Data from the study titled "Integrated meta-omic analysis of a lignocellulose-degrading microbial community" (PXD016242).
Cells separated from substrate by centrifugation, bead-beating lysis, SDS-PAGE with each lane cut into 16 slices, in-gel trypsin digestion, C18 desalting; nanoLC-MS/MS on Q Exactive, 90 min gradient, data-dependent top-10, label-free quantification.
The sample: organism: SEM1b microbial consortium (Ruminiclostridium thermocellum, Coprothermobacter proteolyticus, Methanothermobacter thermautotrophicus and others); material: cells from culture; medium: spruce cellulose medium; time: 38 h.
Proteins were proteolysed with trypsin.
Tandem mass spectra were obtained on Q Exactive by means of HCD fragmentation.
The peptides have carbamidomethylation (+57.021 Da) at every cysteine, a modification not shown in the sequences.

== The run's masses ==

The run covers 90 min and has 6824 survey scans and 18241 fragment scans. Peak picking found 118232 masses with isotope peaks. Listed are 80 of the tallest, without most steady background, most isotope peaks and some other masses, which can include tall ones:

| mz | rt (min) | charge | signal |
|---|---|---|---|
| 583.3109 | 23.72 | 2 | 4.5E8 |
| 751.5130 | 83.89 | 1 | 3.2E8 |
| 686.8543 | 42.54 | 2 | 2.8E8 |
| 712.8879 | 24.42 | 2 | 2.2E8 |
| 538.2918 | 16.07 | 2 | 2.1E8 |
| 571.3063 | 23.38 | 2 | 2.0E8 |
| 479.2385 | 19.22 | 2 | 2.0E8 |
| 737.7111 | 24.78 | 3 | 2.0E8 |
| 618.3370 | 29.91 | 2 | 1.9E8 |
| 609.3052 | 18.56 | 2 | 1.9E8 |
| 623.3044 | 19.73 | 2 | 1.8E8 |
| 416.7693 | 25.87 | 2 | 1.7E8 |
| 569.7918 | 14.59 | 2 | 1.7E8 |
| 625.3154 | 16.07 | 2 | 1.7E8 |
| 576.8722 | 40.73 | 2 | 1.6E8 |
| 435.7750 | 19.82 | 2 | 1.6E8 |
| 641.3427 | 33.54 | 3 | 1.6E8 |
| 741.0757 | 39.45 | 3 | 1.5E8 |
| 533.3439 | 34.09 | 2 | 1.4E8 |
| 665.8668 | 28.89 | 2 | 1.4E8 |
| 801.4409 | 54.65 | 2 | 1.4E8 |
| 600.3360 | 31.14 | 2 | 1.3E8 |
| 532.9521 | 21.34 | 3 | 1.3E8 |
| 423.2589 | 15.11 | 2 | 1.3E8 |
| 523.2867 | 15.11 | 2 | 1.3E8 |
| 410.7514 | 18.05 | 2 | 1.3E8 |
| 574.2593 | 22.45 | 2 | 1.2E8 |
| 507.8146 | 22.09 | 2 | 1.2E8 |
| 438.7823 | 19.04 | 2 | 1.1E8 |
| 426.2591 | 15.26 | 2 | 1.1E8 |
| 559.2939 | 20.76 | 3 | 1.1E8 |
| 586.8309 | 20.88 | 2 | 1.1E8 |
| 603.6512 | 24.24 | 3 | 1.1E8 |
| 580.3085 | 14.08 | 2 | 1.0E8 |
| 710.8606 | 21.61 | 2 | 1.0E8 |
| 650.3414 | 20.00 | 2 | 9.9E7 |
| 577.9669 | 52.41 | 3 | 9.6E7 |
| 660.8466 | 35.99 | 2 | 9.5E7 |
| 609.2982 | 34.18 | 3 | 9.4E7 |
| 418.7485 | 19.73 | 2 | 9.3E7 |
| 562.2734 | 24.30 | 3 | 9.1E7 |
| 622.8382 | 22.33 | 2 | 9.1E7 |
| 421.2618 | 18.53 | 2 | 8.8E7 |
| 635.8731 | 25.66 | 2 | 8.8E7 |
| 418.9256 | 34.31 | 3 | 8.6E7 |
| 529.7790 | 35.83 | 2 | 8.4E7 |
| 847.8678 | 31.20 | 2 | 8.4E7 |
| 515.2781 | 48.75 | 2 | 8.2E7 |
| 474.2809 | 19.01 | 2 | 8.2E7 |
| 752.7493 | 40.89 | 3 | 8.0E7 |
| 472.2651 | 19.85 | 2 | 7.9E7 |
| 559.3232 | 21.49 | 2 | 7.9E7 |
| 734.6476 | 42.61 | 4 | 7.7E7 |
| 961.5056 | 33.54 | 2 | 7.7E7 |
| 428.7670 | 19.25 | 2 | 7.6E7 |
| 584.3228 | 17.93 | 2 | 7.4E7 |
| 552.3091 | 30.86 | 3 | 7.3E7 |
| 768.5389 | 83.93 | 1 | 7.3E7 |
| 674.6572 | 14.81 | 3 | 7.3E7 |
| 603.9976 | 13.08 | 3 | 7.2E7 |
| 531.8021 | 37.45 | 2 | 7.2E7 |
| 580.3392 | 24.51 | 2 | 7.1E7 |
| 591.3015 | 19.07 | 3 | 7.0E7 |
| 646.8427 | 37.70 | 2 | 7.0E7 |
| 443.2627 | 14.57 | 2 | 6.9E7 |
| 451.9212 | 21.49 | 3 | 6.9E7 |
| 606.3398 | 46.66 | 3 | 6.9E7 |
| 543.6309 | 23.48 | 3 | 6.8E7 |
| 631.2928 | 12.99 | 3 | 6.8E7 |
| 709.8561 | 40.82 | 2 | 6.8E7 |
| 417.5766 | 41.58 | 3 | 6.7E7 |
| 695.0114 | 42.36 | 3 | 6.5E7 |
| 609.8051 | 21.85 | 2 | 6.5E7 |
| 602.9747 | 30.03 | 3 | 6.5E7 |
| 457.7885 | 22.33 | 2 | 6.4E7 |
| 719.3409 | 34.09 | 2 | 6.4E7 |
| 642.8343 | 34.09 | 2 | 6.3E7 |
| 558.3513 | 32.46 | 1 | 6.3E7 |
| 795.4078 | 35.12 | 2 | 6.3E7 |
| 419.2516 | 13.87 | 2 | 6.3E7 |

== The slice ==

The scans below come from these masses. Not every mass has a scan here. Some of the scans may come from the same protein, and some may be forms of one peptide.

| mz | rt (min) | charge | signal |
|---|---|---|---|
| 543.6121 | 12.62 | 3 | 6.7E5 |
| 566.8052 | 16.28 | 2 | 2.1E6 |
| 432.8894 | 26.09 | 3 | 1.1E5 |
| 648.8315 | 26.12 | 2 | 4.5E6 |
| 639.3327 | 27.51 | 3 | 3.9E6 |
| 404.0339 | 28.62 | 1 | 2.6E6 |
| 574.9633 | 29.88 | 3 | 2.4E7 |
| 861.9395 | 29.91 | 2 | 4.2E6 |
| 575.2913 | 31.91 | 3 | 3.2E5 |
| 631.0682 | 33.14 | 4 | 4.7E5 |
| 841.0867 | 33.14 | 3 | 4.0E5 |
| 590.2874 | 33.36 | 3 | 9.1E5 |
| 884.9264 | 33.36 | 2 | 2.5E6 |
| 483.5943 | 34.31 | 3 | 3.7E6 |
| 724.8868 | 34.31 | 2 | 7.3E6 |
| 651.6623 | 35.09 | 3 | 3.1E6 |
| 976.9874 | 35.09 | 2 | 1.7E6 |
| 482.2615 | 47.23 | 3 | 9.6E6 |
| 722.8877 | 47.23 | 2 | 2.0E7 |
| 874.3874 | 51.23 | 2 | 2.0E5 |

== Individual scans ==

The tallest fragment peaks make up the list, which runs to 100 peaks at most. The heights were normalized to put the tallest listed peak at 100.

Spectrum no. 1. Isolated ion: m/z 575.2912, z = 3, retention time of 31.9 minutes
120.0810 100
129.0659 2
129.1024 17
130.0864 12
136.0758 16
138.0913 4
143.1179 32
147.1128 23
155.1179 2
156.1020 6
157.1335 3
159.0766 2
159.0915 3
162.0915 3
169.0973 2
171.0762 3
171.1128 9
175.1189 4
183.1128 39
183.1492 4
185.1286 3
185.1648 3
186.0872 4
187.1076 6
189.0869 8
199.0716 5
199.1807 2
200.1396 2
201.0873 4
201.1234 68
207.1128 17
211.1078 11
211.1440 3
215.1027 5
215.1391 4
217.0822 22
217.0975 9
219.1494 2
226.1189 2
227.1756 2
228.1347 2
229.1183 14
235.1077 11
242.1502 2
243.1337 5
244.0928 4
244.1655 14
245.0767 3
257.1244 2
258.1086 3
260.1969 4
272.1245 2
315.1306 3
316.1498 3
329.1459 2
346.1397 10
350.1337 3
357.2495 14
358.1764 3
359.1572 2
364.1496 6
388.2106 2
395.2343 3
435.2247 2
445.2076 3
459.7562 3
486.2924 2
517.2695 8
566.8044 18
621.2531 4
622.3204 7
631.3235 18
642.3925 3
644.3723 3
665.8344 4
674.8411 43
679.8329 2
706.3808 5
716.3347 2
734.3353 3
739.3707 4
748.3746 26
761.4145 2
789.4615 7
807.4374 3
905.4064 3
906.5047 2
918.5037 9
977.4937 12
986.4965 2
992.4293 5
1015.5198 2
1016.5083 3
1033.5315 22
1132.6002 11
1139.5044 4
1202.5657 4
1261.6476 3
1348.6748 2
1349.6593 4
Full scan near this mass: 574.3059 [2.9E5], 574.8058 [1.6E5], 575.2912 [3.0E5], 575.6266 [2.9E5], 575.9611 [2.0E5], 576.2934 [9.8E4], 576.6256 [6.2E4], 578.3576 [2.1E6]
Best hit: EVFSQ[Deamidated]VDEFREPLK
Estimated probability: 99%
Next best: none in contention
Source protein: Methyl-coenzyme M reductase I subunit beta (mcrB, O27236, Methanothermobacter thermautotrophicus)
Fragment matches: 120.0810: Imm-F, 201.1234: a2, 674.8411: y11++, 748.3746: y12++, 147.1128: y1, 217.0822: int SQ[Deamidated], 1033.5315: y8, 631.3235: y10++, 566.8044: y9++, 129.1024: y1-H2O, 207.1128: int FS-CO, 229.1183: b2, 357.2495: y3, 130.0864: y1-NH3, 211.1078: b2-H2O, 235.1077: int FS, 1132.6002: y9, 346.1397: int FSQ[Deamidated]-H2O, 217.0975: int FS-H2O, 918.5037: y7, 517.2695: y8++, 189.0869: int SQ[Deamidated]-CO, 789.4615: y6, 622.3204: y10-H2O++, 364.1496: int FSQ[Deamidated], 187.1076: int VD-CO, 199.0716: int SQ[Deamidated]-H2O, 215.1027: int VD, 665.8344: y11-H2O++, 739.3707: y12-H2O++, 260.1969: y2, 183.1492: int PL-CO, 358.1764: b3-H2O, 1016.5083: y8-NH3, 245.0767: int DE, 316.1498: int SQ[Deamidated]V, 1261.6476: y10, 459.7562: y7++, 211.1440: int PL, 395.2343: y6++, 445.2076: b4-H2O, 642.3925: y5, 1348.6748: y11, 1015.5198: y8-H2O, 486.2924: y4

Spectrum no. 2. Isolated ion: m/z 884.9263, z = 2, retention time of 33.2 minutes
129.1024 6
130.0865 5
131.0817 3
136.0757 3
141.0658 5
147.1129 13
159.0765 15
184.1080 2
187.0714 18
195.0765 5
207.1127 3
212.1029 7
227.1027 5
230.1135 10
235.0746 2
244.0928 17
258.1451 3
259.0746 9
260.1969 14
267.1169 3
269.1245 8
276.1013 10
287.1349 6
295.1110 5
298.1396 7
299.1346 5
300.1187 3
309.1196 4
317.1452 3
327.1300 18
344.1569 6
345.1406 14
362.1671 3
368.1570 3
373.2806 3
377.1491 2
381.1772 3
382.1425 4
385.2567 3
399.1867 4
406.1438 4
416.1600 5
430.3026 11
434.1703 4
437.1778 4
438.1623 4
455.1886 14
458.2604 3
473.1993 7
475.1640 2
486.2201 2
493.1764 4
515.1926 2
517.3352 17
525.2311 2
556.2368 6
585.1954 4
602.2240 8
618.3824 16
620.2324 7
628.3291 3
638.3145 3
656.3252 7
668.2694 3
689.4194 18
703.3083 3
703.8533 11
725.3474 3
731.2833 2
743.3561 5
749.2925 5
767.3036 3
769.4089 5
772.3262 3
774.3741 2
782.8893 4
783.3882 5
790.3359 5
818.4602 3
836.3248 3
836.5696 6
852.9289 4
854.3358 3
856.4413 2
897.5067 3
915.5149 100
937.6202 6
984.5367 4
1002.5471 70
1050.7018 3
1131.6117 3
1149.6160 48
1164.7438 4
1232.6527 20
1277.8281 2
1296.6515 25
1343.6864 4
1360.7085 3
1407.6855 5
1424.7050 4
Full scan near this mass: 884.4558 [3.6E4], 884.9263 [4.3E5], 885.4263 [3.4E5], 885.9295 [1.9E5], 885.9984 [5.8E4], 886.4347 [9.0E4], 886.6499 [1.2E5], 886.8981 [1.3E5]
Best hit: DAGTQM[Oxidation]FSPEATSGLIK
Estimated probability: 99%
Next best: none in contention
Source protein: Methyl-coenzyme M reductase I subunit beta (mcrB, O27236, Methanothermobacter thermautotrophicus)
Fragment matches: 915.5149: y9, 1002.5471: y10, 1149.6160: y11, 1296.6515: y12, 1232.6527: y12-CH4SO, 187.0714: b2, 327.1300: b4-H2O, 689.4194: y7, 517.3352: y5, 244.0928: b3, 618.3824: y6, 159.0765: a2, 260.1969: y2, 345.1406: b4, 455.1886: b5-H2O, 147.1129: y1, 430.3026: y4, 703.8533: y13-H2O++, 230.1135: int TQ, 276.1013: int QM[Oxidation], 269.1245: int GTQ-H2O, 602.2240: b6-H2O, 212.1029: int TQ-H2O, 298.1396: int PEA, 473.1993: b5, 620.2324: b6, 556.2368: b6-CH4SO, 287.1349: int GTQ, 129.1024: y1-H2O, 1407.6855: y13-NH3, 295.1110: int M[Oxidation]F, 749.2925: b7-H2O, 130.0865: y1-NH3, 790.3359: b8-CH4SO, 783.3882: y15-H2O++ iso1, 227.1027: int PE, 382.1425: int M[Oxidation]FS, 1424.7050: y13, 434.1703: int GTQM[Oxidation], 852.9289: p-CH4SO++, 399.1867: int PEAT, 984.5367: y10-H2O, 782.8893: y15-H2O++, 854.3358: b8, 767.3036: b7, 1131.6117: y11-H2O, 373.2806: y3, 836.3248: b8-H2O, 458.2604: y9++, 317.1452: a4, 703.3083: b7-CH4SO, 818.4602: y8, 1360.7085: y13-CH4SO, 258.1451: int SGL, 897.5067: y9-H2O, 267.1169: int M[Oxidation]F-CO, 486.2201: int PEATS, 377.1491: int TQM[Oxidation]

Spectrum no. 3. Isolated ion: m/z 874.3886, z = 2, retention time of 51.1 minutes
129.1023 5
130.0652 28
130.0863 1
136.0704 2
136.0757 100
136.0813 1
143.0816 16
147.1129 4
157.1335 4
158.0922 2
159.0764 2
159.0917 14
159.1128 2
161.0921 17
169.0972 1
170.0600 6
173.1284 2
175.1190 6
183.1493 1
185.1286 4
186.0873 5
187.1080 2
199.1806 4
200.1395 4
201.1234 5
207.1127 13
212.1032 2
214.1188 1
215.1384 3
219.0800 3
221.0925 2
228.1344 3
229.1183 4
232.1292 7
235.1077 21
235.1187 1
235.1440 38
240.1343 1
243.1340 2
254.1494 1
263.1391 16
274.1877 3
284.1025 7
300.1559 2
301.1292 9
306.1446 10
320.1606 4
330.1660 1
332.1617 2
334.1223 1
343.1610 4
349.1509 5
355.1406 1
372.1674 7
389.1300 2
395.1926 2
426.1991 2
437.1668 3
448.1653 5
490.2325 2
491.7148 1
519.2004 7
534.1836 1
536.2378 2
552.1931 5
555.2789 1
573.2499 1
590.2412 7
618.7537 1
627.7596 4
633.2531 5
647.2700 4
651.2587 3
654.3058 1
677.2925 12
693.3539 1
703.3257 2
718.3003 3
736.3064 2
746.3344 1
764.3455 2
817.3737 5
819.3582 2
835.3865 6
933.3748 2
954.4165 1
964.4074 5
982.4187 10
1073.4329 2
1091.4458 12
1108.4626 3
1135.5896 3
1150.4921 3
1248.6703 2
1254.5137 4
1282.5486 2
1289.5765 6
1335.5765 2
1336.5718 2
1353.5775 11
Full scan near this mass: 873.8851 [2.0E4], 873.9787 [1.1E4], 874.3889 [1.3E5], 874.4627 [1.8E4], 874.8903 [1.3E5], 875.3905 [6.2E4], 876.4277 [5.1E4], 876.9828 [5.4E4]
Best hit: VYGTDDLAM[Oxidation]WNAYAAA
Estimated probability: 99%
Next best: none in contention
Source protein: Methyl-coenzyme M reductase I subunit beta (mcrB, O27236, Methanothermobacter thermautotrophicus)
Fragment matches: 136.0757: Imm-Y, 235.1440: a2, 235.1077: int AY, 161.0921: y2, 143.0816: y2-H2O, 263.1391: b2, 159.0917: Imm-W, 207.1127: int AY-CO, 1353.5775: b12, 982.4187: b9, 306.1446: int AYA, 301.1292: int WN, 372.1674: int WNA, 519.2004: int AM[Oxidation]WN, 232.1292: y3, 835.3865: b8, 1289.5765: b12-CH4SO, 817.3737: b8-H2O, 633.2531: b6-H2O, 201.1234: int DL-CO, 349.1509: int NAY, 448.1653: int M[Oxidation]WN, 964.4074: b9-H2O, 186.0873: int NA, 320.1606: b3, 229.1183: int DL, 157.1335: int LA-CO, 185.1286: int LA, 437.1668: int YGTD, 1150.4921: b10-H2O, 219.0800: int AM[Oxidation], 651.2587: b6, 300.1559: int DLA, 536.2378: b5, 1336.5718: b12-H2O iso1, 332.1617: int LAM[Oxidation], 159.0764: int GT, 1282.5486: b11, 764.3455: b7, 389.1300: int GTDD, 395.1926: y4, 1335.5765: b12-H2O, 221.0925: int YG, 158.0922: int NA-CO, 746.3344: b7-H2O, 334.1223: int M[Oxidation]W, 214.1188: y3-H2O

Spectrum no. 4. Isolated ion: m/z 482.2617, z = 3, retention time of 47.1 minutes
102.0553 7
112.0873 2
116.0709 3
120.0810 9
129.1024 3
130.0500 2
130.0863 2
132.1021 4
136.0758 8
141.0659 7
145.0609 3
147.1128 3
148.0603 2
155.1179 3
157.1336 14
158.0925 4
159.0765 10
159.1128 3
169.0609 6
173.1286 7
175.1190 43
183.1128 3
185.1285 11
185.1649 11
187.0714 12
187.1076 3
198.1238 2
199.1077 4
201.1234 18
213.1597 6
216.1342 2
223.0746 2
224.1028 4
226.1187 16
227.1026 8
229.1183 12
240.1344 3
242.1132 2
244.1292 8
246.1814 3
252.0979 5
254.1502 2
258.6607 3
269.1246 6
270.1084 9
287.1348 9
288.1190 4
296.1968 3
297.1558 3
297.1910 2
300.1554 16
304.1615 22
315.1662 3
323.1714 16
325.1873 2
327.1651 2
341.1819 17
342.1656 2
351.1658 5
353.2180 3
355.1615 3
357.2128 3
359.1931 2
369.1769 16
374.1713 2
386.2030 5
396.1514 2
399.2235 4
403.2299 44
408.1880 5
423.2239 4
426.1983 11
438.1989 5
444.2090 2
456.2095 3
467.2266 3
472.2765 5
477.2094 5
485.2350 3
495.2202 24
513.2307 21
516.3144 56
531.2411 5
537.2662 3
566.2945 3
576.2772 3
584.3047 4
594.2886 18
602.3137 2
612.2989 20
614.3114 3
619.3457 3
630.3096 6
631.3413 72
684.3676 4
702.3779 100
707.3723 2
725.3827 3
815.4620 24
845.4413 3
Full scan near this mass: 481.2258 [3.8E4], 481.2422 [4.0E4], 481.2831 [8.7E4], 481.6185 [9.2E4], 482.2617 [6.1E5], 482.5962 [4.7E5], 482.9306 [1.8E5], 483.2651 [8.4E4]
Best hit: EGTVGSVIADLVER
Estimated probability: 99%
Next best: none in contention
Source protein: Methyl-coenzyme M reductase I subunit beta (mcrB, O27236, Methanothermobacter thermautotrophicus)
Fragment matches: 702.3779: y6, 631.3413: y5, 516.3144: y4, 403.2299: y3, 175.1190: y1, 815.4620: y7, 304.1615: y2, 513.2307: b6-H2O, 612.2989: b7-H2O, 201.1234: int TV, 369.1769: b4-H2O, 300.1554: int IAD, 226.1187: int VGS-H2O, 157.1336: int IA-CO, 229.1183: int DL, 187.0714: b2, 185.1649: int VI-CO, 426.1983: b5-H2O, 185.1285: int IA, 159.0765: a2, 287.1348: y2-NH3, 270.1084: b3-H2O, 244.1292: int VGS, 173.1286: int TV-CO, 102.0553: a1, 213.1597: int VI, 169.0609: b2-H2O, 630.3096: b7, 386.2030: y3-NH3, 531.2411: b6, 158.0925: y1-NH3, 684.3676: y6-H2O, 399.2235: int VIAD, 288.1190: b3, 725.3827: b8-H2O, 183.1128: int TV-H2O, 258.6607: y4++, 315.1662: int GTVG, 159.1128: int SV-CO, 357.2128: int GSVI, 187.1076: int SV, 145.0609: int GS, 614.3114: y5-NH3, 602.3137: a7, 444.2090: b5, 112.0873: Imm-R-NH3

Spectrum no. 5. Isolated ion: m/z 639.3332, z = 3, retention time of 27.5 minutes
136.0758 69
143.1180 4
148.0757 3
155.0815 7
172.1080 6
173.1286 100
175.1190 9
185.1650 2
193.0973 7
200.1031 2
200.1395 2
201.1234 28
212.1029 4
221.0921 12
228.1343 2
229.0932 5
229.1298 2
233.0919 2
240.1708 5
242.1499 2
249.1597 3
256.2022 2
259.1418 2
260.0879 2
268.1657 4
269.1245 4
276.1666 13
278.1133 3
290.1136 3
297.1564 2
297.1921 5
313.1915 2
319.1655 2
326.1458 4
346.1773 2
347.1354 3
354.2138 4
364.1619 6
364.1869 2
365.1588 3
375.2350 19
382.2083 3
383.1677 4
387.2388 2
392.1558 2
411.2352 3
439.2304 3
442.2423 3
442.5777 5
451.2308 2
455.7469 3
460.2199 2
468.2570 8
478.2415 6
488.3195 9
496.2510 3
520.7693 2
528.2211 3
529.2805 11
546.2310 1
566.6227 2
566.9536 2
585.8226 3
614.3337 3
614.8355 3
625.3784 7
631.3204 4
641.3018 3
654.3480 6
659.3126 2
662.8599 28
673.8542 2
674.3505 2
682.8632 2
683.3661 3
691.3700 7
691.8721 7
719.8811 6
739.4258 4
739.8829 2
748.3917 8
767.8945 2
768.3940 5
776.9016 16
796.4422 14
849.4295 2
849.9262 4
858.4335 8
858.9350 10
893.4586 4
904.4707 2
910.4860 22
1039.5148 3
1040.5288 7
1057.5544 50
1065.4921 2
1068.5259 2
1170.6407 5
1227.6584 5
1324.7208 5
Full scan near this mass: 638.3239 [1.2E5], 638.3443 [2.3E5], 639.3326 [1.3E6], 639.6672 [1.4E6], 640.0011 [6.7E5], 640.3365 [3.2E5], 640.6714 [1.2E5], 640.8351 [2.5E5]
Best hit: SIYGGGGPGIFNGNHIVTR
Estimated probability: 99%
Next best: none in contention
Source protein: Methyl-coenzyme M reductase I subunit beta (mcrB, O27236, Methanothermobacter thermautotrophicus)
Fragment matches: 173.1286: a2, 136.0758: Imm-Y, 1057.5544: y9, 662.8599: y12++, 201.1234: b2, 910.4860: y8, 375.2350: y3, 776.9016: y16++, 796.4422: y7, 276.1666: y2, 221.0921: int YG, 529.2805: y9++, 858.9350: y17++ iso1, 175.1190: y1, 488.3195: y4, 858.4335: y17++, 748.3917: y15++, 155.0815: int GP, 1040.5288: y9-NH3, 691.8721: y13++ iso1, 691.3700: y13++, 625.3784: y5, 193.0973: int YG-CO, 719.8811: y14++, 654.3480: y12-NH3++, 1170.6407: y10, 1324.7208: y12, 768.3940: y16-NH3++, 1227.6584: y11, 229.0932: int GGGG, 212.1029: int GGP, 739.4258: y6, 269.1245: int GGGP, 849.9262: y17-NH3++, 268.1657: int PGI, 893.4586: y8-NH3, 278.1133: int YGG, 614.8355: y11++ iso1, 455.7469: y8++, 614.3337: y11++, 585.8226: y10++, 683.3661: y13-NH3++ iso1, 849.4295: y17-H2O++, 460.2199: b5-H2O, 364.1869: b3, 346.1773: b3-H2O, 682.8632: y13-NH3++, 767.8945: y16-H2O++, 739.8829: y15-NH3++, 313.1915: y5++, 520.7693: y9-NH3++, 259.1418: y2-NH3

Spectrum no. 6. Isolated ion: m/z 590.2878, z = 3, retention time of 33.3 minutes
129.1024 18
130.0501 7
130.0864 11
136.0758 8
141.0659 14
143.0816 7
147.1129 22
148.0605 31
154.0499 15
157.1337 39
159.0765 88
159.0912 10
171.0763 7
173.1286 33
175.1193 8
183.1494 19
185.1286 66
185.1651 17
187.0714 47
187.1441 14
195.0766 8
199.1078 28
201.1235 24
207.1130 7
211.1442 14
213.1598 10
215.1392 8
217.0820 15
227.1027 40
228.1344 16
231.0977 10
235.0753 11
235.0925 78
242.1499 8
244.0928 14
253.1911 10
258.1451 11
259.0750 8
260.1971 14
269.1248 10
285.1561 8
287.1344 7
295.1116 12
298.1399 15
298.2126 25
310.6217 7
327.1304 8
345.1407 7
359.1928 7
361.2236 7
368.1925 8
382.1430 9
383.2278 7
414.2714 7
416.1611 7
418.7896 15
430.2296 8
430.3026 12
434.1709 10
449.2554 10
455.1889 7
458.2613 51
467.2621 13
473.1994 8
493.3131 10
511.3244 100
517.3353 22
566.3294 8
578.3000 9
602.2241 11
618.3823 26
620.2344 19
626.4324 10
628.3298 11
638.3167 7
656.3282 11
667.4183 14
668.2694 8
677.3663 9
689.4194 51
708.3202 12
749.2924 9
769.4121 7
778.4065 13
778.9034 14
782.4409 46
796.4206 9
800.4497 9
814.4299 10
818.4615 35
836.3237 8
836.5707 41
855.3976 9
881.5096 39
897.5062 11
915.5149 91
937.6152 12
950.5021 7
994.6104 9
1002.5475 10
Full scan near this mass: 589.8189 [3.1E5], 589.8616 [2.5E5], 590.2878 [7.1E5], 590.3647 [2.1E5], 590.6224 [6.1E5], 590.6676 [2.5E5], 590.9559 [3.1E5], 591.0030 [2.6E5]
The same neutral mass as scan 2, at another charge and at about the same time. Recurring here: that scan's y4, y5, y6, y7, y8, y9, y9++ and y10.
Best hit: DAGTQM[Oxidation]FSPEATSGLIK
Estimated probability: 99%
Next best: none in contention
Source protein: Methyl-coenzyme M reductase I subunit beta (mcrB, O27236, Methanothermobacter thermautotrophicus)
Fragment matches: 915.5149: y9, 159.0765: a2, 689.4194: y7, 458.2613: y9++, 187.0714: b2, 818.4615: y8, 618.3823: y6, 147.1129: y1, 517.3353: y5, 620.2344: b6, 129.1024: y1-H2O, 298.1399: int PEA, 187.1441: y3++, 244.0928: b3, 260.1971: y2, 430.3026: y4, 130.0864: y1-NH3, 258.1451: int SGL, 897.5062: y9-H2O, 602.2241: b6-H2O, 434.1709: int GTQM[Oxidation], 449.2554: y9-H2O++, 1002.5475: y10, 269.1248: int GTQ-H2O, 800.4497: y8-H2O, 382.1430: int M[Oxidation]FS, 749.2924: b7-H2O, 327.1304: b4-H2O, 836.3237: b8-H2O, 473.1994: b5, 359.1928: int TSGL, 455.1889: b5-H2O, 345.1407: b4, 287.1344: int GTQ

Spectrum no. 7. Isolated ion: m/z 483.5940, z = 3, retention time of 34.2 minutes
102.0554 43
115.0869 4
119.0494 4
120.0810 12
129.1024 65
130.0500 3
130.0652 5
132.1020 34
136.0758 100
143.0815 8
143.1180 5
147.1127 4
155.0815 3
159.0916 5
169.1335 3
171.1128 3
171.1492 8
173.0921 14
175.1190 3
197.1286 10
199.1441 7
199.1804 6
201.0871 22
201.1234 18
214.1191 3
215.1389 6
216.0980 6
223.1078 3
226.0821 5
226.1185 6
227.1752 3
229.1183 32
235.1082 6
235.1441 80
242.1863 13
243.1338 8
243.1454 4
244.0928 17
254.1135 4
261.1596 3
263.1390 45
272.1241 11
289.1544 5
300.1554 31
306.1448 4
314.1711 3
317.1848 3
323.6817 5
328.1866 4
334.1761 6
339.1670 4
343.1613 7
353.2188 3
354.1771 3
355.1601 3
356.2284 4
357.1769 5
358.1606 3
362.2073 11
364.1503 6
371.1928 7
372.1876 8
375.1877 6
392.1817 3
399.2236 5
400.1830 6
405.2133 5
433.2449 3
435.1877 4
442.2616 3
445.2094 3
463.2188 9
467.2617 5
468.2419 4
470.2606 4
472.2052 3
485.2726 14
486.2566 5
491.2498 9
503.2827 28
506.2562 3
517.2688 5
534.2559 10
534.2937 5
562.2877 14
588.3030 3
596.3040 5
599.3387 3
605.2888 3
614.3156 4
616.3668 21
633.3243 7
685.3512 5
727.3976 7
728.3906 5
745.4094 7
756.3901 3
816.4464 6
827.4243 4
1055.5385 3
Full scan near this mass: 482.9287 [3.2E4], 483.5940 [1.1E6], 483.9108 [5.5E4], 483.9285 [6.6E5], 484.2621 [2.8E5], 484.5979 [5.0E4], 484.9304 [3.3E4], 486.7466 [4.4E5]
Best hit: YVVEAAAEIKNEI
Estimated probability: 99%
Next best: none in contention
Source protein: Methyl-coenzyme M reductase I subunit beta (mcrB, O27236, Methanothermobacter thermautotrophicus)
Fragment matches: 136.0758: Imm-Y, 235.1441: a2, 263.1390: b2, 102.0554: Imm-E, 132.1020: y1, 229.1183: int VE, 300.1554: int VEA, 503.2827: y4, 201.0871: int EA, 616.3668: y5, 201.1234: int VE-CO, 244.0928: int NE, 173.0921: int EA-CO, 562.2877: b5, 485.2726: y4-H2O, 242.1863: int IK, 362.2073: b3, 272.1241: int EAA, 491.2498: b4, 243.1338: y2-H2O, 372.1876: int KNE, 143.0815: int AA, 171.1492: int VV-CO, 343.1613: int EAAA, 727.3976: y6-H2O, 745.4094: y6, 199.1441: int VV, 371.1928: int VEAA, 633.3243: b6, 375.1877: y3, 216.0980: int NE-CO, 816.4464: y7, 486.2566: y4-NH3, 399.2236: int VVEA, 357.1769: y3-H2O, 534.2937: a5, 226.0821: int NE-H2O, 328.1866: int VVE, 254.1135: int EAA-H2O, 115.0869: int AA-CO, 243.1454: int KN, 356.2284: int IKN, 599.3387: y5-NH3, 354.1771: int KNE-H2O, 214.1191: int AAA, 358.1606: y3-NH3, 314.1711: int AEI

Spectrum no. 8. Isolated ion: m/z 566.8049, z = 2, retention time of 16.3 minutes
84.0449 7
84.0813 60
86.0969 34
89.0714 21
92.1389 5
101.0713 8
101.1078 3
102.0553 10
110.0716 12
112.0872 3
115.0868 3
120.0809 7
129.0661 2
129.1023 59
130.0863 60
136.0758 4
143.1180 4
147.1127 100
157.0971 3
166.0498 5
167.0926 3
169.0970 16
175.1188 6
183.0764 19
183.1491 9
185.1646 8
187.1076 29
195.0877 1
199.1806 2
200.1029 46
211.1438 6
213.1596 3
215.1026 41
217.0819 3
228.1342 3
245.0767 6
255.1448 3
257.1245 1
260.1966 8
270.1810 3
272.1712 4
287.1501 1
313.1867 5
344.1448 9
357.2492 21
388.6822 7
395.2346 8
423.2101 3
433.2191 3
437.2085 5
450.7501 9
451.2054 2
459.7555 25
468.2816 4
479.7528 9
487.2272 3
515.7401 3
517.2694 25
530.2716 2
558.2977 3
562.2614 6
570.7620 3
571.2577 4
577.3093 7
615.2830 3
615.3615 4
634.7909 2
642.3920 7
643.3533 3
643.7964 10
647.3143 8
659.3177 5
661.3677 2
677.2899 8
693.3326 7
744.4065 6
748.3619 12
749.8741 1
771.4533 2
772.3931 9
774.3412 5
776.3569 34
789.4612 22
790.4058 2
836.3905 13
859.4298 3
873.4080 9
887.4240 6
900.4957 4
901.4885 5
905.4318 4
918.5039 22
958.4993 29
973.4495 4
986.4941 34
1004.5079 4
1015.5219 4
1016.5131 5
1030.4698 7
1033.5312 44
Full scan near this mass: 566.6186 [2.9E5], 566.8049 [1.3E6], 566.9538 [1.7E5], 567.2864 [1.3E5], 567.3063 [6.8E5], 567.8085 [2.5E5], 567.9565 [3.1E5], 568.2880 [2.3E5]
Against scan 1, this peptide measures about 591.26 Da lighter. Recurring here: scan 1's y3, y5, y6, y6++, y7, y7++, y8 and y8++.
Best hit: VDEFREPLK
Estimated probability: 99%
Next best: none in contention
Source protein: Methyl-coenzyme M reductase I subunit beta (mcrB, O27236, Methanothermobacter thermautotrophicus)
Fragment matches: 147.1127: y1, 130.0863: y1-NH3, 84.0813: Imm-K-NH3, 129.1023: y1-H2O, 1033.5312: y8, 215.1026: b2, 986.4941: b8, 86.0969: Imm-L/I, 776.3569: b6, 187.1076: a2, 958.4993: a8, 459.7555: y7++, 517.2694: y8++, 918.5039: y7, 789.4612: y6, 357.2492: y3, 748.3619: a6, 102.0553: Imm-E, 450.7501: y7-H2O++, 183.1491: int PL-CO, 873.4080: b7, 344.1448: b3, 260.1966: y2, 647.3143: b5, 395.2346: y6++, 84.0449: Imm-E-H2O, 642.3920: y5, 388.6822: b6++, 120.0809: Imm-F, 245.0767: int DE, 562.2614: int EFRE, 211.1438: int PL, 1016.5131: y8-NH3, 437.2085: b7++, 313.1867: y5-NH3++, 468.2816: y4-H2O, 900.4957: y7-H2O, 1015.5219: y8-H2O, 217.0819: int DE-CO, 101.1078: Imm-K, 112.0872: Imm-R-NH3, 433.2191: int EFR, 771.4533: y6-H2O, 530.2716: int FREP

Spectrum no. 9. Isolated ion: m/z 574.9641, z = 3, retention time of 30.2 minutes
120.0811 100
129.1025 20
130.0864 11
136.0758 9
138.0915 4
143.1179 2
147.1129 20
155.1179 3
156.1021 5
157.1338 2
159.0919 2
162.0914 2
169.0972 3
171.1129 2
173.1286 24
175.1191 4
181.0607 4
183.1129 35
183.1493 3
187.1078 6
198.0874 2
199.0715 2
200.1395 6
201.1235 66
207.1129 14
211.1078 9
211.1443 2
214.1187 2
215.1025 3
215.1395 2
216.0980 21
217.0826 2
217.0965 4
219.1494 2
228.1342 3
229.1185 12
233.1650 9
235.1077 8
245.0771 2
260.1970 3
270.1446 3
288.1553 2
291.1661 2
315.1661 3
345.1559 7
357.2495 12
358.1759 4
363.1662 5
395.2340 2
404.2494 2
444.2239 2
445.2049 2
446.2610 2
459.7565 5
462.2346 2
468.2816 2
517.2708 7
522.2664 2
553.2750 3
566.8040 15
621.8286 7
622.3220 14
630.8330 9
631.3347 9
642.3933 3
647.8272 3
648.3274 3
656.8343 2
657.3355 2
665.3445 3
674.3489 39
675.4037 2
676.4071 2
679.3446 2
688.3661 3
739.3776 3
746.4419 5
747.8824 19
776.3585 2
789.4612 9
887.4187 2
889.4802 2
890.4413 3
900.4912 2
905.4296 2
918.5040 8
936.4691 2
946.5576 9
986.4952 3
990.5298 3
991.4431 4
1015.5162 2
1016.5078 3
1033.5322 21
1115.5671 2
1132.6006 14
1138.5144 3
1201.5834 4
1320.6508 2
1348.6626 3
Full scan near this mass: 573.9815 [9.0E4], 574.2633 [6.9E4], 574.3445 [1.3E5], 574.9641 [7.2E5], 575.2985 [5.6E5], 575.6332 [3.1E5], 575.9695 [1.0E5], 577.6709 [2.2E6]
Compared with scan 1, the neutral mass is about 0.98 Da lighter. Recurring here: scan 1's y6, y6++, y7, y7++, y8, y8++, y9 and y9++. Shifted by that mass, divided by the ion's charge: scan 1's y10++ to 630.8330, y11++ to 674.3489, y12++ to 747.8824.
Best hit: EVFSQVDEFREPLK
Estimated probability: 99%
Next best: none in contention
Source protein: Methyl-coenzyme M reductase I subunit beta (mcrB, O27236, Methanothermobacter thermautotrophicus)
Fragment matches: 120.0811: Imm-F, 201.1235: a2, 674.3489: y11++, 1033.5322: y8, 216.0980: int SQ, 147.1129: y1, 129.1025: y1-H2O, 747.8824: y12++, 566.8040: y9++, 207.1129: int FS-CO, 1132.6006: y9, 622.3220: y10-NH3++, 229.1185: b2, 357.2495: y3, 130.0864: y1-NH3, 631.3347: y10++ iso1, 630.8330: y10++, 789.4612: y6, 211.1078: b2-H2O, 235.1077: int FS, 918.5040: y7, 517.2708: y8++, 621.8286: y10-H2O++, 345.1559: int FSQ-H2O, 187.1078: int VD-CO, 200.1395: int QV-CO, 363.1662: int FSQ, 459.7565: y7++, 217.0965: int FS-H2O, 358.1759: b3-H2O, 642.3933: y5, 1016.5078: y8-NH3, 183.1493: int PL-CO, 228.1342: int QV, 215.1025: int VD, 315.1661: int SQV, 665.3445: y11-H2O++, 260.1970: y2, 445.2049: b4-H2O, 217.0826: int DE-CO, 198.0874: int SQ-H2O, 245.0771: int DE, 211.1443: int PL, 395.2340: y6++, 1115.5671: y9-NH3, 1015.5162: y8-H2O, 468.2816: y4-H2O, 900.4912: y7-H2O, 462.2346: int VFSQ

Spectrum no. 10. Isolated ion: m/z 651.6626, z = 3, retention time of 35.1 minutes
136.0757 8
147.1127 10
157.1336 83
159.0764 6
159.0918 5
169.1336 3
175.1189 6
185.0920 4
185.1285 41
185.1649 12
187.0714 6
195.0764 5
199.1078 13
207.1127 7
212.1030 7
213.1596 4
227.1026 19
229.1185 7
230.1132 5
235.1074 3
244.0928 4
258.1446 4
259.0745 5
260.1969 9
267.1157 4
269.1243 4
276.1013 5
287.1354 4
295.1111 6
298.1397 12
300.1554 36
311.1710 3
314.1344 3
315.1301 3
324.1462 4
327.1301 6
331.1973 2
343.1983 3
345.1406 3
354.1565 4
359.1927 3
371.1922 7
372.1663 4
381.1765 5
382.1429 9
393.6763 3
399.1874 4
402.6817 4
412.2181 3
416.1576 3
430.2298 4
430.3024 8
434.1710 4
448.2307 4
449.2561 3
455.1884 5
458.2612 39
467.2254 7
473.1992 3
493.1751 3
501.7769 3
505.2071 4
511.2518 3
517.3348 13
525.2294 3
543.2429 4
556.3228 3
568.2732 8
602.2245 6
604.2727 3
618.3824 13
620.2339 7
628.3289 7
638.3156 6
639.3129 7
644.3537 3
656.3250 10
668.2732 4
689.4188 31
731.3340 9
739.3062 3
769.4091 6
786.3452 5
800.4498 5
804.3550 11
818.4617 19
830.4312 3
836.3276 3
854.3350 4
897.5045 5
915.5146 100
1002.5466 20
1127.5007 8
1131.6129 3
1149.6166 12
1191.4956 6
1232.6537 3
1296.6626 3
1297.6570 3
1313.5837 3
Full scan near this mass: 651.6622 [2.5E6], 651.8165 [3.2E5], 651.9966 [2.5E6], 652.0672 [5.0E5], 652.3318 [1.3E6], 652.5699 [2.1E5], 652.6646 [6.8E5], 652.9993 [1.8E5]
Relative to scan 6, this peptide measures about 184.12 Da heavier. Shared peaks include scan 6's y4, y5, y6, y7, y8, y9, y9++ and y10. Moved by the same mass: scan 6's b2 to 371.1922 (b4 here), b6 to 804.3550 (b8 here).
Best hit: ALDAGTQM[Oxidation]FSPEATSGLIK
Estimated probability: 99%
Next best: none in contention
Source protein: Methyl-coenzyme M reductase I subunit beta (mcrB, O27236, Methanothermobacter thermautotrophicus)
Fragment matches: 915.5146: y9, 157.1336: a2, 185.1285: b2, 458.2612: y9++, 300.1554: b3, 689.4188: y7, 1002.5466: y10, 818.4617: y8, 227.1026: int PE, 618.3824: y6, 199.1078: int PE-CO, 517.3348: y5, 298.1397: int PEA, 1149.6166: y11, 804.3550: b8, 147.1127: y1, 260.1969: y2, 382.1429: int M[Oxidation]FS, 430.3024: y4, 229.1185: int LD, 207.1127: int FS-CO, 212.1030: int TQ-H2O, 371.1922: b4, 639.3129: b7-H2O, 187.0714: int DA, 295.1111: int M[Oxidation]F, 159.0764: int GT, 786.3452: b8-H2O, 230.1132: int TQ, 897.5045: y9-H2O, 800.4498: y8-H2O, 276.1013: int QM[Oxidation], 244.0928: int DAG, 287.1354: int GTQ, 399.1874: int PEAT, 269.1243: int GTQ-H2O, 267.1157: int M[Oxidation]F-CO, 185.0920: int SP, 434.1710: int GTQM[Oxidation], 258.1446: int SGL, 543.2429: int PEATSG, 343.1983: a4, 449.2561: y9-H2O++, 345.1406: int DAGT, 511.2518: b6-H2O, 1131.6129: y11-H2O, 1232.6537: y12-CH4SO, 359.1927: int TSGL, 235.1074: int FS, 501.7769: y10++, 314.1344: int SPE

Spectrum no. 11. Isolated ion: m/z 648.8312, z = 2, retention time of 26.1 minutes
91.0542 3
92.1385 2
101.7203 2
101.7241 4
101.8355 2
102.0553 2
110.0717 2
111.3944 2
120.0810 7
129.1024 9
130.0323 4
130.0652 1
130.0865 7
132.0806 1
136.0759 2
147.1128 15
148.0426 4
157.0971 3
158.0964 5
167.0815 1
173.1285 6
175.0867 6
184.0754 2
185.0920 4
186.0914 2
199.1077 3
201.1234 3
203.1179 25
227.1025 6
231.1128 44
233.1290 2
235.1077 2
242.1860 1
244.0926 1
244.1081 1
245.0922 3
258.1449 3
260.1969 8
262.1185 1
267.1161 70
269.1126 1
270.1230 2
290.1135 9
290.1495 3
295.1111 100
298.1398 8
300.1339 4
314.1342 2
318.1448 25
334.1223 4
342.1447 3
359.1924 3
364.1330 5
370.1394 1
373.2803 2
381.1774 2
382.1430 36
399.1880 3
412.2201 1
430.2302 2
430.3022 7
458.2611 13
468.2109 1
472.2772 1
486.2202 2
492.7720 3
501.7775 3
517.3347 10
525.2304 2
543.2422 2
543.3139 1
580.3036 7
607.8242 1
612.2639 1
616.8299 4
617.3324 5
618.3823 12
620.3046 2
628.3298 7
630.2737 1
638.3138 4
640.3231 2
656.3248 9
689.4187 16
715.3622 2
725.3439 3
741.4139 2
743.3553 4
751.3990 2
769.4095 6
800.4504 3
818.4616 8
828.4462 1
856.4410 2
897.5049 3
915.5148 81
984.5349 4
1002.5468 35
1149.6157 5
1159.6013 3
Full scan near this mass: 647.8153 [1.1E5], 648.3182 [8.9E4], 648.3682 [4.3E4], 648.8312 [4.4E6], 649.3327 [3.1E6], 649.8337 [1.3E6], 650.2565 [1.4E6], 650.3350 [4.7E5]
Against scan 2, the neutral mass is about 472.19 Da lighter. Recurring here: that scan's y5, y6, y7, y8, y9, y9++, y10 and y11. Moved by the same mass: that scan's b7 to 295.1111 (b2 here), b8 to 382.1430 (b3 here).
Best hit: M[Oxidation]FSPEATSGLIK
Estimated probability: 99%
Next best: none in contention
Source protein: Methyl-coenzyme M reductase I subunit beta (mcrB, O27236, Methanothermobacter thermautotrophicus)
Fragment matches: 295.1111: b2, 915.5148: y9, 267.1161: a2, 231.1128: b2-CH4SO, 382.1430: b3, 1002.5468: y10, 318.1448: b3-CH4SO, 689.4187: y7, 147.1128: y1, 458.2611: y9++, 618.3823: y6, 517.3347: y5, 129.1024: y1-H2O, 818.4616: y8, 260.1969: y2, 298.1398: int PEA, 130.0865: y1-NH3, 120.0810: Imm-F, 430.3022: y4, 227.1025: int PE, 1149.6157: y11, 364.1330: b3-H2O, 617.3324: p-CH4SO++ iso1, 616.8299: p-CH4SO++, 185.0920: int SP, 984.5349: y10-H2O, 199.1077: int PE-CO, 399.1880: int PEAT, 897.5049: y9-H2O, 492.7720: y10-H2O++, 258.1449: int SGL, 501.7775: y10++, 800.4504: y8-H2O, 157.0971: int SP-CO, 359.1924: int TSGL, 543.2422: int PEATSG, 314.1342: int SPE, 373.2803: y3, 486.2202: int PEATS, 102.0553: Imm-E, 235.1077: int FS, 242.1860: y2-H2O, 167.0815: int SP-H2O

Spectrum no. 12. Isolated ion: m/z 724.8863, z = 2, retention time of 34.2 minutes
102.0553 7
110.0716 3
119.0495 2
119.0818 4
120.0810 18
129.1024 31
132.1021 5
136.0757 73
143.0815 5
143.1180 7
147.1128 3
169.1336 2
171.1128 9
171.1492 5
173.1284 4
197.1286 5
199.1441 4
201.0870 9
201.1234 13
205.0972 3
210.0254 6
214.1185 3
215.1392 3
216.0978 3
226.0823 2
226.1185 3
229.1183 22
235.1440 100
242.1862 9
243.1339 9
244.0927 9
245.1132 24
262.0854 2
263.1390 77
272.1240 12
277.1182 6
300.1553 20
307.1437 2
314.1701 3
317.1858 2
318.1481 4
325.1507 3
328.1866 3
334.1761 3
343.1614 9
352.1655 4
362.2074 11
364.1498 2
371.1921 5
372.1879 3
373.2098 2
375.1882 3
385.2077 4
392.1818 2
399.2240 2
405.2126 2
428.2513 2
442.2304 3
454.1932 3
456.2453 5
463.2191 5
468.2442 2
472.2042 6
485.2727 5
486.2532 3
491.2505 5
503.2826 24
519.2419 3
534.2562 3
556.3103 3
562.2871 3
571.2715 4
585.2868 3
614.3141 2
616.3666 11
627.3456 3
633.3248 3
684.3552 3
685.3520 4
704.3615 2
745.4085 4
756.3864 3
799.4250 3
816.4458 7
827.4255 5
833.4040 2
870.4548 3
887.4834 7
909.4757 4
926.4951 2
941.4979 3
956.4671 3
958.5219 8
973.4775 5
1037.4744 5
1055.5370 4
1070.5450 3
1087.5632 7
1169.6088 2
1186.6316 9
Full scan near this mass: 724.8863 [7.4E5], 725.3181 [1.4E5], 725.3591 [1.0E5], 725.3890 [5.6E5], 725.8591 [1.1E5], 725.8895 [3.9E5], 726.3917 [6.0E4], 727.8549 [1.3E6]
Same neutral mass as scan 7, in a different charge state and at about the same time. Shared peaks include scan 7's b5, b6, y1, y3, y4, y5, y6 and y7.
Best hit: YVVEAAAEIKNEI
Estimated probability: 99%
Next best: none in contention
Source protein: Methyl-coenzyme M reductase I subunit beta (mcrB, O27236, Methanothermobacter thermautotrophicus)
Fragment matches: 235.1440: a2, 263.1390: b2, 136.0757: Imm-Y, 503.2826: y4, 229.1183: int VE, 300.1553: int VEA, 201.1234: int VE-CO, 272.1240: int EAA, 362.2074: b3, 616.3666: y5, 244.0927: int NE, 343.1614: int EAAA, 242.1862: int IK, 243.1339: y2-H2O, 201.0870: int EA, 1186.6316: y11, 958.5219: y9, 1087.5632: y10, 102.0553: Imm-E, 816.4458: y7, 887.4834: y8, 485.2727: y4-H2O, 132.1021: y1, 491.2505: b4, 371.1921: int VEAA, 143.0815: int AA, 171.1492: int VV-CO, 385.2077: int AAEI, 745.4085: y6, 199.1441: int VV, 372.1879: int KNE, 486.2532: y4-NH3, 216.0978: int NE-CO, 562.2871: b5, 633.3248: b6, 1070.5450: y10-NH3, 375.1882: y3, 314.1701: int AEI, 941.4979: y9-NH3, 214.1185: int AAA, 328.1866: int VVE, 870.4548: y8-NH3, 799.4250: y7-NH3, 1169.6088: y11-NH3, 399.2240: int VVEA, 704.3615: b7, 833.4040: b8, 226.0823: int NE-H2O, 373.2098: y6++

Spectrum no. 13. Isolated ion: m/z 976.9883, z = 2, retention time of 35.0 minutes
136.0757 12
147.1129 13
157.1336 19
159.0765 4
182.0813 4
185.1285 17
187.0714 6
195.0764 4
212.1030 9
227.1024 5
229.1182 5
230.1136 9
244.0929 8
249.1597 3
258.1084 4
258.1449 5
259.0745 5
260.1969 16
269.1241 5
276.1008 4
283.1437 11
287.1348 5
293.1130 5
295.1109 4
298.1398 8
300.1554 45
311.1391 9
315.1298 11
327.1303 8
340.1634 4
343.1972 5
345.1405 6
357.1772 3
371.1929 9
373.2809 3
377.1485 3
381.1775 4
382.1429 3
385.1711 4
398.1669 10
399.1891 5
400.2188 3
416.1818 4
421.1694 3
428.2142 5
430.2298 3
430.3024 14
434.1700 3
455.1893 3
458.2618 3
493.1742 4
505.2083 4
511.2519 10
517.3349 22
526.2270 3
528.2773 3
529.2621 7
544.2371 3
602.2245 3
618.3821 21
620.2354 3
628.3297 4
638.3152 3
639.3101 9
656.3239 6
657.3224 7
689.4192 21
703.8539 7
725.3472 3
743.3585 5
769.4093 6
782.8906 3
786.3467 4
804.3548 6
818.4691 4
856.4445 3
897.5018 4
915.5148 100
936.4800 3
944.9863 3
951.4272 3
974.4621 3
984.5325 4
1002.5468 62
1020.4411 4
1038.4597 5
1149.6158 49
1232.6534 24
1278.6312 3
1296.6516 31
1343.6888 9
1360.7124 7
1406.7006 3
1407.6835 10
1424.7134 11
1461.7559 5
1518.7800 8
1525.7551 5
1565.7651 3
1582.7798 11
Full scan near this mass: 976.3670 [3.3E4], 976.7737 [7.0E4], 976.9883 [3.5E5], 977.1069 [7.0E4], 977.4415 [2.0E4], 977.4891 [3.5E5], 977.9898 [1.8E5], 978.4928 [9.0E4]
The same neutral mass as scan 10, at another charge and at about the same time. Recurring here: that scan's y5, y6, y7, y8, y9, y9++, y10 and y11.
Best hit: ALDAGTQM[Oxidation]FSPEATSGLIK
Estimated probability: 99%
Next best: none in contention
Source protein: Methyl-coenzyme M reductase I subunit beta (mcrB, O27236, Methanothermobacter thermautotrophicus)
Fragment matches: 915.5148: y9, 1002.5468: y10, 1149.6158: y11, 300.1554: b3, 1296.6516: y12, 1232.6534: y12-CH4SO, 517.3349: y5, 689.4192: y7, 618.3821: y6, 157.1336: a2, 185.1285: b2, 260.1969: y2, 430.3024: y4, 147.1129: y1, 1424.7134: y13, 1582.7798: y15, 1407.6835: y13-NH3, 511.2519: b6-H2O, 639.3101: b7-H2O, 212.1030: int TQ-H2O, 230.1136: int TQ, 371.1929: b4, 244.0929: int DAG, 1518.7800: y15-CH4SO, 298.1398: int PEA, 1360.7124: y13-CH4SO, 703.8539: y13-H2O++, 657.3224: b7, 529.2621: b6, 804.3548: b8, 187.0714: int DA, 345.1405: int DAGT, 229.1182: int LD, 428.2142: b5, 1525.7551: y14, 269.1241: int GTQ-H2O, 399.1891: int PEAT, 343.1972: a4, 258.1449: int SGL, 1038.4597: b10, 227.1024: int PE, 1461.7559: y14-CH4SO, 287.1348: int GTQ, 818.4691: y8, 897.5018: y9-H2O, 276.1008: int QM[Oxidation], 984.5325: y10-H2O, 159.0765: int GT, 295.1109: int M[Oxidation]F, 786.3467: b8-H2O, 1020.4411: b10-H2O, 385.1711: int SPEA, 434.1700: int GTQM[Oxidation], 1565.7651: y15-NH3, 974.4621: b10-CH4SO, 951.4272: b9, 944.9863: p-CH4SO++, 782.8906: y15-H2O++, 382.1429: int M[Oxidation]FS, 357.1772: int LDAG, 1278.6312: y12-H2O, 1406.7006: y13-H2O, 373.2809: y3, 400.2188: a5, 377.1485: int TQM[Oxidation], 458.2618: y9++

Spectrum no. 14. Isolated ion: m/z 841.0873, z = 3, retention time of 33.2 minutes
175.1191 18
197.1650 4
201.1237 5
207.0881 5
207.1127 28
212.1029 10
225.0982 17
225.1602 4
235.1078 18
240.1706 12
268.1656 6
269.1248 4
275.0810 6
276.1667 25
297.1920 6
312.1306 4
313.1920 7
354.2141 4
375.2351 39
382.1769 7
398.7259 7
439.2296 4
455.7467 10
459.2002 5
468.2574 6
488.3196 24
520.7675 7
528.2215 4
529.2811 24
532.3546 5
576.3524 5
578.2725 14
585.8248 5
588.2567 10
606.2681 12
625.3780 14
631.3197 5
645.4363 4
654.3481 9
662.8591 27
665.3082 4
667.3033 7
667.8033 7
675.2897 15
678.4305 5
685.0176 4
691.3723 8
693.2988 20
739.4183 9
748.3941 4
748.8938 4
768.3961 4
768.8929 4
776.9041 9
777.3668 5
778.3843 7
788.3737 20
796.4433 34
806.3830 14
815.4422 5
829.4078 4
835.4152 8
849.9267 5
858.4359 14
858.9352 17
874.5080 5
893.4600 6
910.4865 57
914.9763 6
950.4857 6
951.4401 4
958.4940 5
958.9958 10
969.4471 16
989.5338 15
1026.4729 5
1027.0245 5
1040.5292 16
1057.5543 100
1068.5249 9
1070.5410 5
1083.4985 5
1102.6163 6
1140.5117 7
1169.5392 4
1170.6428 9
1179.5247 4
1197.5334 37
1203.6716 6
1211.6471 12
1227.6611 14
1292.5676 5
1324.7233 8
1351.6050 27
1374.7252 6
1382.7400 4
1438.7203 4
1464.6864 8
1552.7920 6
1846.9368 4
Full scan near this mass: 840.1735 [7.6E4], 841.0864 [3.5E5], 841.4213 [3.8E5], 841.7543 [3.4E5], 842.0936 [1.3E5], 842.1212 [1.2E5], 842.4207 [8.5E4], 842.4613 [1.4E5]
Relative to scan 5, this peptide measures about 605.26 Da heavier. Shared peaks include that scan's y10++, y11, y12, y12++, y13++, y15++, y16++ and y17++. Shifted by that mass: that scan's b2 to 806.3830 (b7 here), b3 to 969.4471 (b8 here).
Best hit: SFFSHSIYGGGGPGIFNGNHIVTR
Estimated probability: 99%
Next best: none in contention
Source protein: Methyl-coenzyme M reductase I subunit beta (mcrB, O27236, Methanothermobacter thermautotrophicus)
Fragment matches: 1057.5543: y9, 910.4865: y8, 375.2351: y3, 1197.5334: b12, 796.4433: y7, 207.1127: a2, 662.8591: y12++, 1351.6050: b14, 276.1667: y2, 529.2811: y9++, 488.3196: y4, 693.2988: b6, 788.3737: b7-H2O, 175.1191: y1, 235.1078: b2, 858.9352: y17++ iso1, 225.0982: int SH, 969.4471: b8, 1040.5292: y9-NH3, 675.2897: b6-H2O, 625.3780: y5, 578.2725: a5, 806.3830: b7, 858.4359: y17++, 1227.6611: y11, 606.2681: b5, 588.2567: b5-H2O, 212.1029: int GGP, 958.9958: y19++ iso1, 455.7467: y8++, 776.9041: y16++, 1170.6428: y10, 654.3481: y12-NH3++, 739.4183: y6, 691.3723: y13++, 835.4152: p-NH3+++, 1324.7233: y12, 1464.6864: b15, 398.7259: y7++, 667.8033: b14-H2O++ iso1, 313.1920: y5++, 520.7675: y9-NH3++, 667.3033: b14-H2O++, 1140.5117: b11, 778.3843: a7, 382.1769: b3, 893.4600: y8-NH3, 914.9763: y18++, 268.1656: int PGI, 1552.7920: y16, 1026.4729: b9, 1070.5410: y21++, 958.4940: y19++, 459.2002: int FSHS, 201.1237: int SI, 849.9267: y17-NH3++, 1083.4985: b10, 1027.0245: y20++, 207.0881: int SH-H2O, 585.8248: y10++, 1179.5247: b12-H2O, 748.8938: y15++ iso1, 951.4401: b8-H2O, 312.1306: int SHS, 1169.5392: a12, 768.8929: y16-NH3++ iso1, 269.1248: int GGGP, 768.3961: y16-NH3++, 748.3941: y15++, 665.3082: a6

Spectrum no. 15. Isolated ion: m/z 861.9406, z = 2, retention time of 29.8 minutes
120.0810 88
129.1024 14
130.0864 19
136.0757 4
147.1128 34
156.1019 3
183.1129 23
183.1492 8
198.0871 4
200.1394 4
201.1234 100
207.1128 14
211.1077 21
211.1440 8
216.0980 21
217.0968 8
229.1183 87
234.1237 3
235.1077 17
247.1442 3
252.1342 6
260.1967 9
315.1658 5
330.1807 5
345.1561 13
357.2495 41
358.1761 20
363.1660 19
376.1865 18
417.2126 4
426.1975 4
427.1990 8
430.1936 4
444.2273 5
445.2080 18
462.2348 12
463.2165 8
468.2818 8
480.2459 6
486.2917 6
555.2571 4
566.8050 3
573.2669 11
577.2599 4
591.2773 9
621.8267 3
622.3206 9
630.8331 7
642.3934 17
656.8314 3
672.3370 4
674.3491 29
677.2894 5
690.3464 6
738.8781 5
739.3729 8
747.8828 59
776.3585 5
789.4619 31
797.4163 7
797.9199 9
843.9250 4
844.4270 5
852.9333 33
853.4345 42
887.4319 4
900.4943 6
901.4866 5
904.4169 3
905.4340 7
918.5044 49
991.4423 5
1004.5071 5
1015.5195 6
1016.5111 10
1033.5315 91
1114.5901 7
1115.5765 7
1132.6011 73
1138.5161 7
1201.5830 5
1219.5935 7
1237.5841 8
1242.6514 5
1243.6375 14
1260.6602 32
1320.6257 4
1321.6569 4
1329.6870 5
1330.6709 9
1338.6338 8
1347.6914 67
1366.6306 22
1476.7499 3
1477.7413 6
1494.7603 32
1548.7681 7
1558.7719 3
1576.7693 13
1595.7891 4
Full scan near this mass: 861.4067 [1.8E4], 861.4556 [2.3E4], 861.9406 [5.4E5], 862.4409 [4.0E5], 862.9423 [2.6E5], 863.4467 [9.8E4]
Same neutral mass as scan 9, in a different charge state and at about the same time. Shared peaks include scan 9's y6, y7, y8, y9, y9++, y10++, y11++ and y12++.
Best hit: EVFSQVDEFREPLK
Estimated probability: 99%
Next best: none in contention
Source protein: Methyl-coenzyme M reductase I subunit beta (mcrB, O27236, Methanothermobacter thermautotrophicus)
Fragment matches: 201.1234: a2, 1033.5315: y8, 120.0810: Imm-F, 229.1183: b2, 1132.6011: y9, 1347.6914: y11, 747.8828: y12++, 918.5044: y7, 853.4345: p-H2O++ iso1, 357.2495: y3, 147.1128: y1, 852.9333: p-H2O++, 1494.7603: y12, 1260.6602: y10, 789.4619: y6, 674.3491: y11++, 1366.6306: b11, 216.0980: int SQ, 211.1077: b2-H2O, 358.1761: b3-H2O, 363.1660: int FSQ, 130.0864: y1-NH3, 376.1865: b3, 445.2080: b4-H2O, 642.3934: y5, 235.1077: int FS, 129.1024: y1-H2O, 1243.6375: y10-NH3, 207.1128: int FS-CO, 1576.7693: b13, 345.1561: int FSQ-H2O, 462.2348: int VFSQ, 573.2669: b5-H2O, 1016.5111: y8-NH3, 622.3206: y10-NH3++, 1330.6709: y11-NH3, 260.1967: y2, 591.2773: b5, 797.9199: y13++ iso1, 463.2165: b4, 468.2818: y4-H2O, 1338.6338: a11, 217.0968: int FS-H2O, 739.3729: y12-NH3++, 1237.5841: b10, 211.1440: int PL, 183.1492: int PL-CO, 1115.5765: y9-NH3, 797.4163: y13++, 630.8331: y10++, 1114.5901: y9-H2O, 1548.7681: a13, 1015.5195: y8-H2O, 1477.7413: y12-NH3, 690.3464: b6, 900.4943: y7-H2O, 486.2917: y4, 1329.6870: y11-H2O, 1242.6514: y10-H2O, 738.8781: y12-H2O++, 315.1658: int SQV, 672.3370: b6-H2O, 430.1936: int SQVD, 198.0871: int SQ-H2O, 247.1442: int VF, 1476.7499: y12-H2O, 566.8050: y9++, 621.8267: y10-H2O++

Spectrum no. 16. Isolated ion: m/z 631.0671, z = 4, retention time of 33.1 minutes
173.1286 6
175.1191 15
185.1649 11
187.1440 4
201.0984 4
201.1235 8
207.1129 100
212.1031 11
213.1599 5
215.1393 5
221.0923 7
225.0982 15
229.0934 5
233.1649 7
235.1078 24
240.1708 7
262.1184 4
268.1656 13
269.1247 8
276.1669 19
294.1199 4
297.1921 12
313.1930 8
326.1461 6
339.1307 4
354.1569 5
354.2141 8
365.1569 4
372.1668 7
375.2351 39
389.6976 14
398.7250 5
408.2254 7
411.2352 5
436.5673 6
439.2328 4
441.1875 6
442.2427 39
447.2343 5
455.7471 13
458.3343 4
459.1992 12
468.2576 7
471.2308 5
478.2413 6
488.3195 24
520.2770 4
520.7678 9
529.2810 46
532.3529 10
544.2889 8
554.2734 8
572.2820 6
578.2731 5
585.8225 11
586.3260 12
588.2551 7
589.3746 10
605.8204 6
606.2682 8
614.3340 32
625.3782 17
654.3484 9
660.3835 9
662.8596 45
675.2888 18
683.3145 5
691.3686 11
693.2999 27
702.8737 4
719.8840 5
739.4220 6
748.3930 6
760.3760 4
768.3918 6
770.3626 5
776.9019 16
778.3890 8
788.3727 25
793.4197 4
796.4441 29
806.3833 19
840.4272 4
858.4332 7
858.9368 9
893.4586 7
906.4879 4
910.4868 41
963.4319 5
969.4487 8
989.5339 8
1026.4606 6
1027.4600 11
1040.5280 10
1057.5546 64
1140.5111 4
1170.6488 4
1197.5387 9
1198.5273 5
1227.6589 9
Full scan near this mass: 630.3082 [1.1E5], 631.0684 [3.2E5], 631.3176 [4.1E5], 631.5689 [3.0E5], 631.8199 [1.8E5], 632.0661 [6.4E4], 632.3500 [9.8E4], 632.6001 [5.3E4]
Same neutral mass as scan 14, in a different charge state and at about the same time. The peaks in common include scan 14's y10, y10++, y11, y12++, y13++, y15++, y16++ and y17++.
Best hit: SFFSHSIYGGGGPGIFNGNHIVTR
Estimated probability: 99%
Next best: none in contention
Source protein: Methyl-coenzyme M reductase I subunit beta (mcrB, O27236, Methanothermobacter thermautotrophicus)
Fragment matches: 207.1129: a2, 1057.5546: y9, 529.2810: y9++, 662.8596: y12++, 910.4868: y8, 442.2427: y12+++, 375.2351: y3, 614.3340: y11++, 796.4441: y7, 693.2999: b6, 788.3727: b7-H2O, 488.3195: y4, 235.1078: b2, 806.3833: b7, 276.1669: y2, 675.2888: b6-H2O, 625.3782: y5, 776.9019: y16++, 225.0982: int SH, 175.1191: y1, 455.7471: y8++, 268.1656: int PGI, 459.1992: int FSHS, 586.3260: y10++ iso1, 585.8225: y10++, 691.3686: y13++, 185.1649: int IV-CO, 212.1031: int GGP, 1040.5280: y9-NH3, 654.3484: y12-NH3++, 1197.5387: b12, 1227.6589: y11, 858.9368: y17++ iso1, 520.7678: y9-NH3++, 201.1235: int SI, 606.2682: b5, 778.3890: a7, 269.1247: int GGGP, 969.4487: b8, 313.1930: y5++, 221.0923: int YG, 858.4332: y17++, 588.2551: b5-H2O, 372.1668: int FSH, 893.4586: y8-NH3, 605.8204: y11-NH3++, 748.3930: y15++, 173.1286: int SI-CO, 768.3918: y16-NH3++, 739.4220: y6, 1026.4606: b9, 578.2731: a5, 447.2343: y8-NH3++, 229.0934: int GGGG, 398.7250: y7++, 354.1569: int FSH-H2O, 719.8840: y14++, 213.1599: int IV, 262.1184: int FN, 520.2770: y9-H2O++, 1170.6488: y10, 1140.5111: b11

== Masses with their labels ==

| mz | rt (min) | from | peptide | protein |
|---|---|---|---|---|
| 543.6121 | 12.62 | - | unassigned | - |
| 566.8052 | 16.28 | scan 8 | VDEFREPLK | mcrB |
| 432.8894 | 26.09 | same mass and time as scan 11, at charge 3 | M[Oxidation]FSPEATSGLIK | mcrB |
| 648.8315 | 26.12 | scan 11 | M[Oxidation]FSPEATSGLIK | mcrB |
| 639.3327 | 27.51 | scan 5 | SIYGGGGPGIFNGNHIVTR | mcrB |
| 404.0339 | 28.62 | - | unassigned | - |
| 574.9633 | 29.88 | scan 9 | EVFSQVDEFREPLK | mcrB |
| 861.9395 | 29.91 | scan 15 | EVFSQVDEFREPLK | mcrB |
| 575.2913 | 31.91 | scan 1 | EVFSQ[Deamidated]VDEFREPLK | mcrB |
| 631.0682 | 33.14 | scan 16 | SFFSHSIYGGGGPGIFNGNHIVTR | mcrB |
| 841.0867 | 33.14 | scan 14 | SFFSHSIYGGGGPGIFNGNHIVTR | mcrB |
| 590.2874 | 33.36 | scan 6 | DAGTQM[Oxidation]FSPEATSGLIK | mcrB |
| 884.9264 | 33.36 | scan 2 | DAGTQM[Oxidation]FSPEATSGLIK | mcrB |
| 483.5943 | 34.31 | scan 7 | YVVEAAAEIKNEI | mcrB |
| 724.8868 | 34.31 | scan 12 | YVVEAAAEIKNEI | mcrB |
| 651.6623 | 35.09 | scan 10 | ALDAGTQM[Oxidation]FSPEATSGLIK | mcrB |
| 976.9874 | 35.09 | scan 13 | ALDAGTQM[Oxidation]FSPEATSGLIK | mcrB |
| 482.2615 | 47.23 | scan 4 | EGTVGSVIADLVER | mcrB |
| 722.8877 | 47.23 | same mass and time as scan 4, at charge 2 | EGTVGSVIADLVER | mcrB |
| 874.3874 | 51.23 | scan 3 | VYGTDDLAM[Oxidation]WNAYAAA | mcrB |

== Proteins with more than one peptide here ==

- Scans 1, 2, 3, 4, 5, 6, 7, 8, 9, 10, 11, 12, 13, 14, 15 and 16: 10 peptides of Methyl-coenzyme M reductase I subunit beta (mcrB, O27236, Methanothermobacter thermautotrophicus). These scans cover residues 262-275, 293-308, 360-383 and 398-443 of its 443 residues.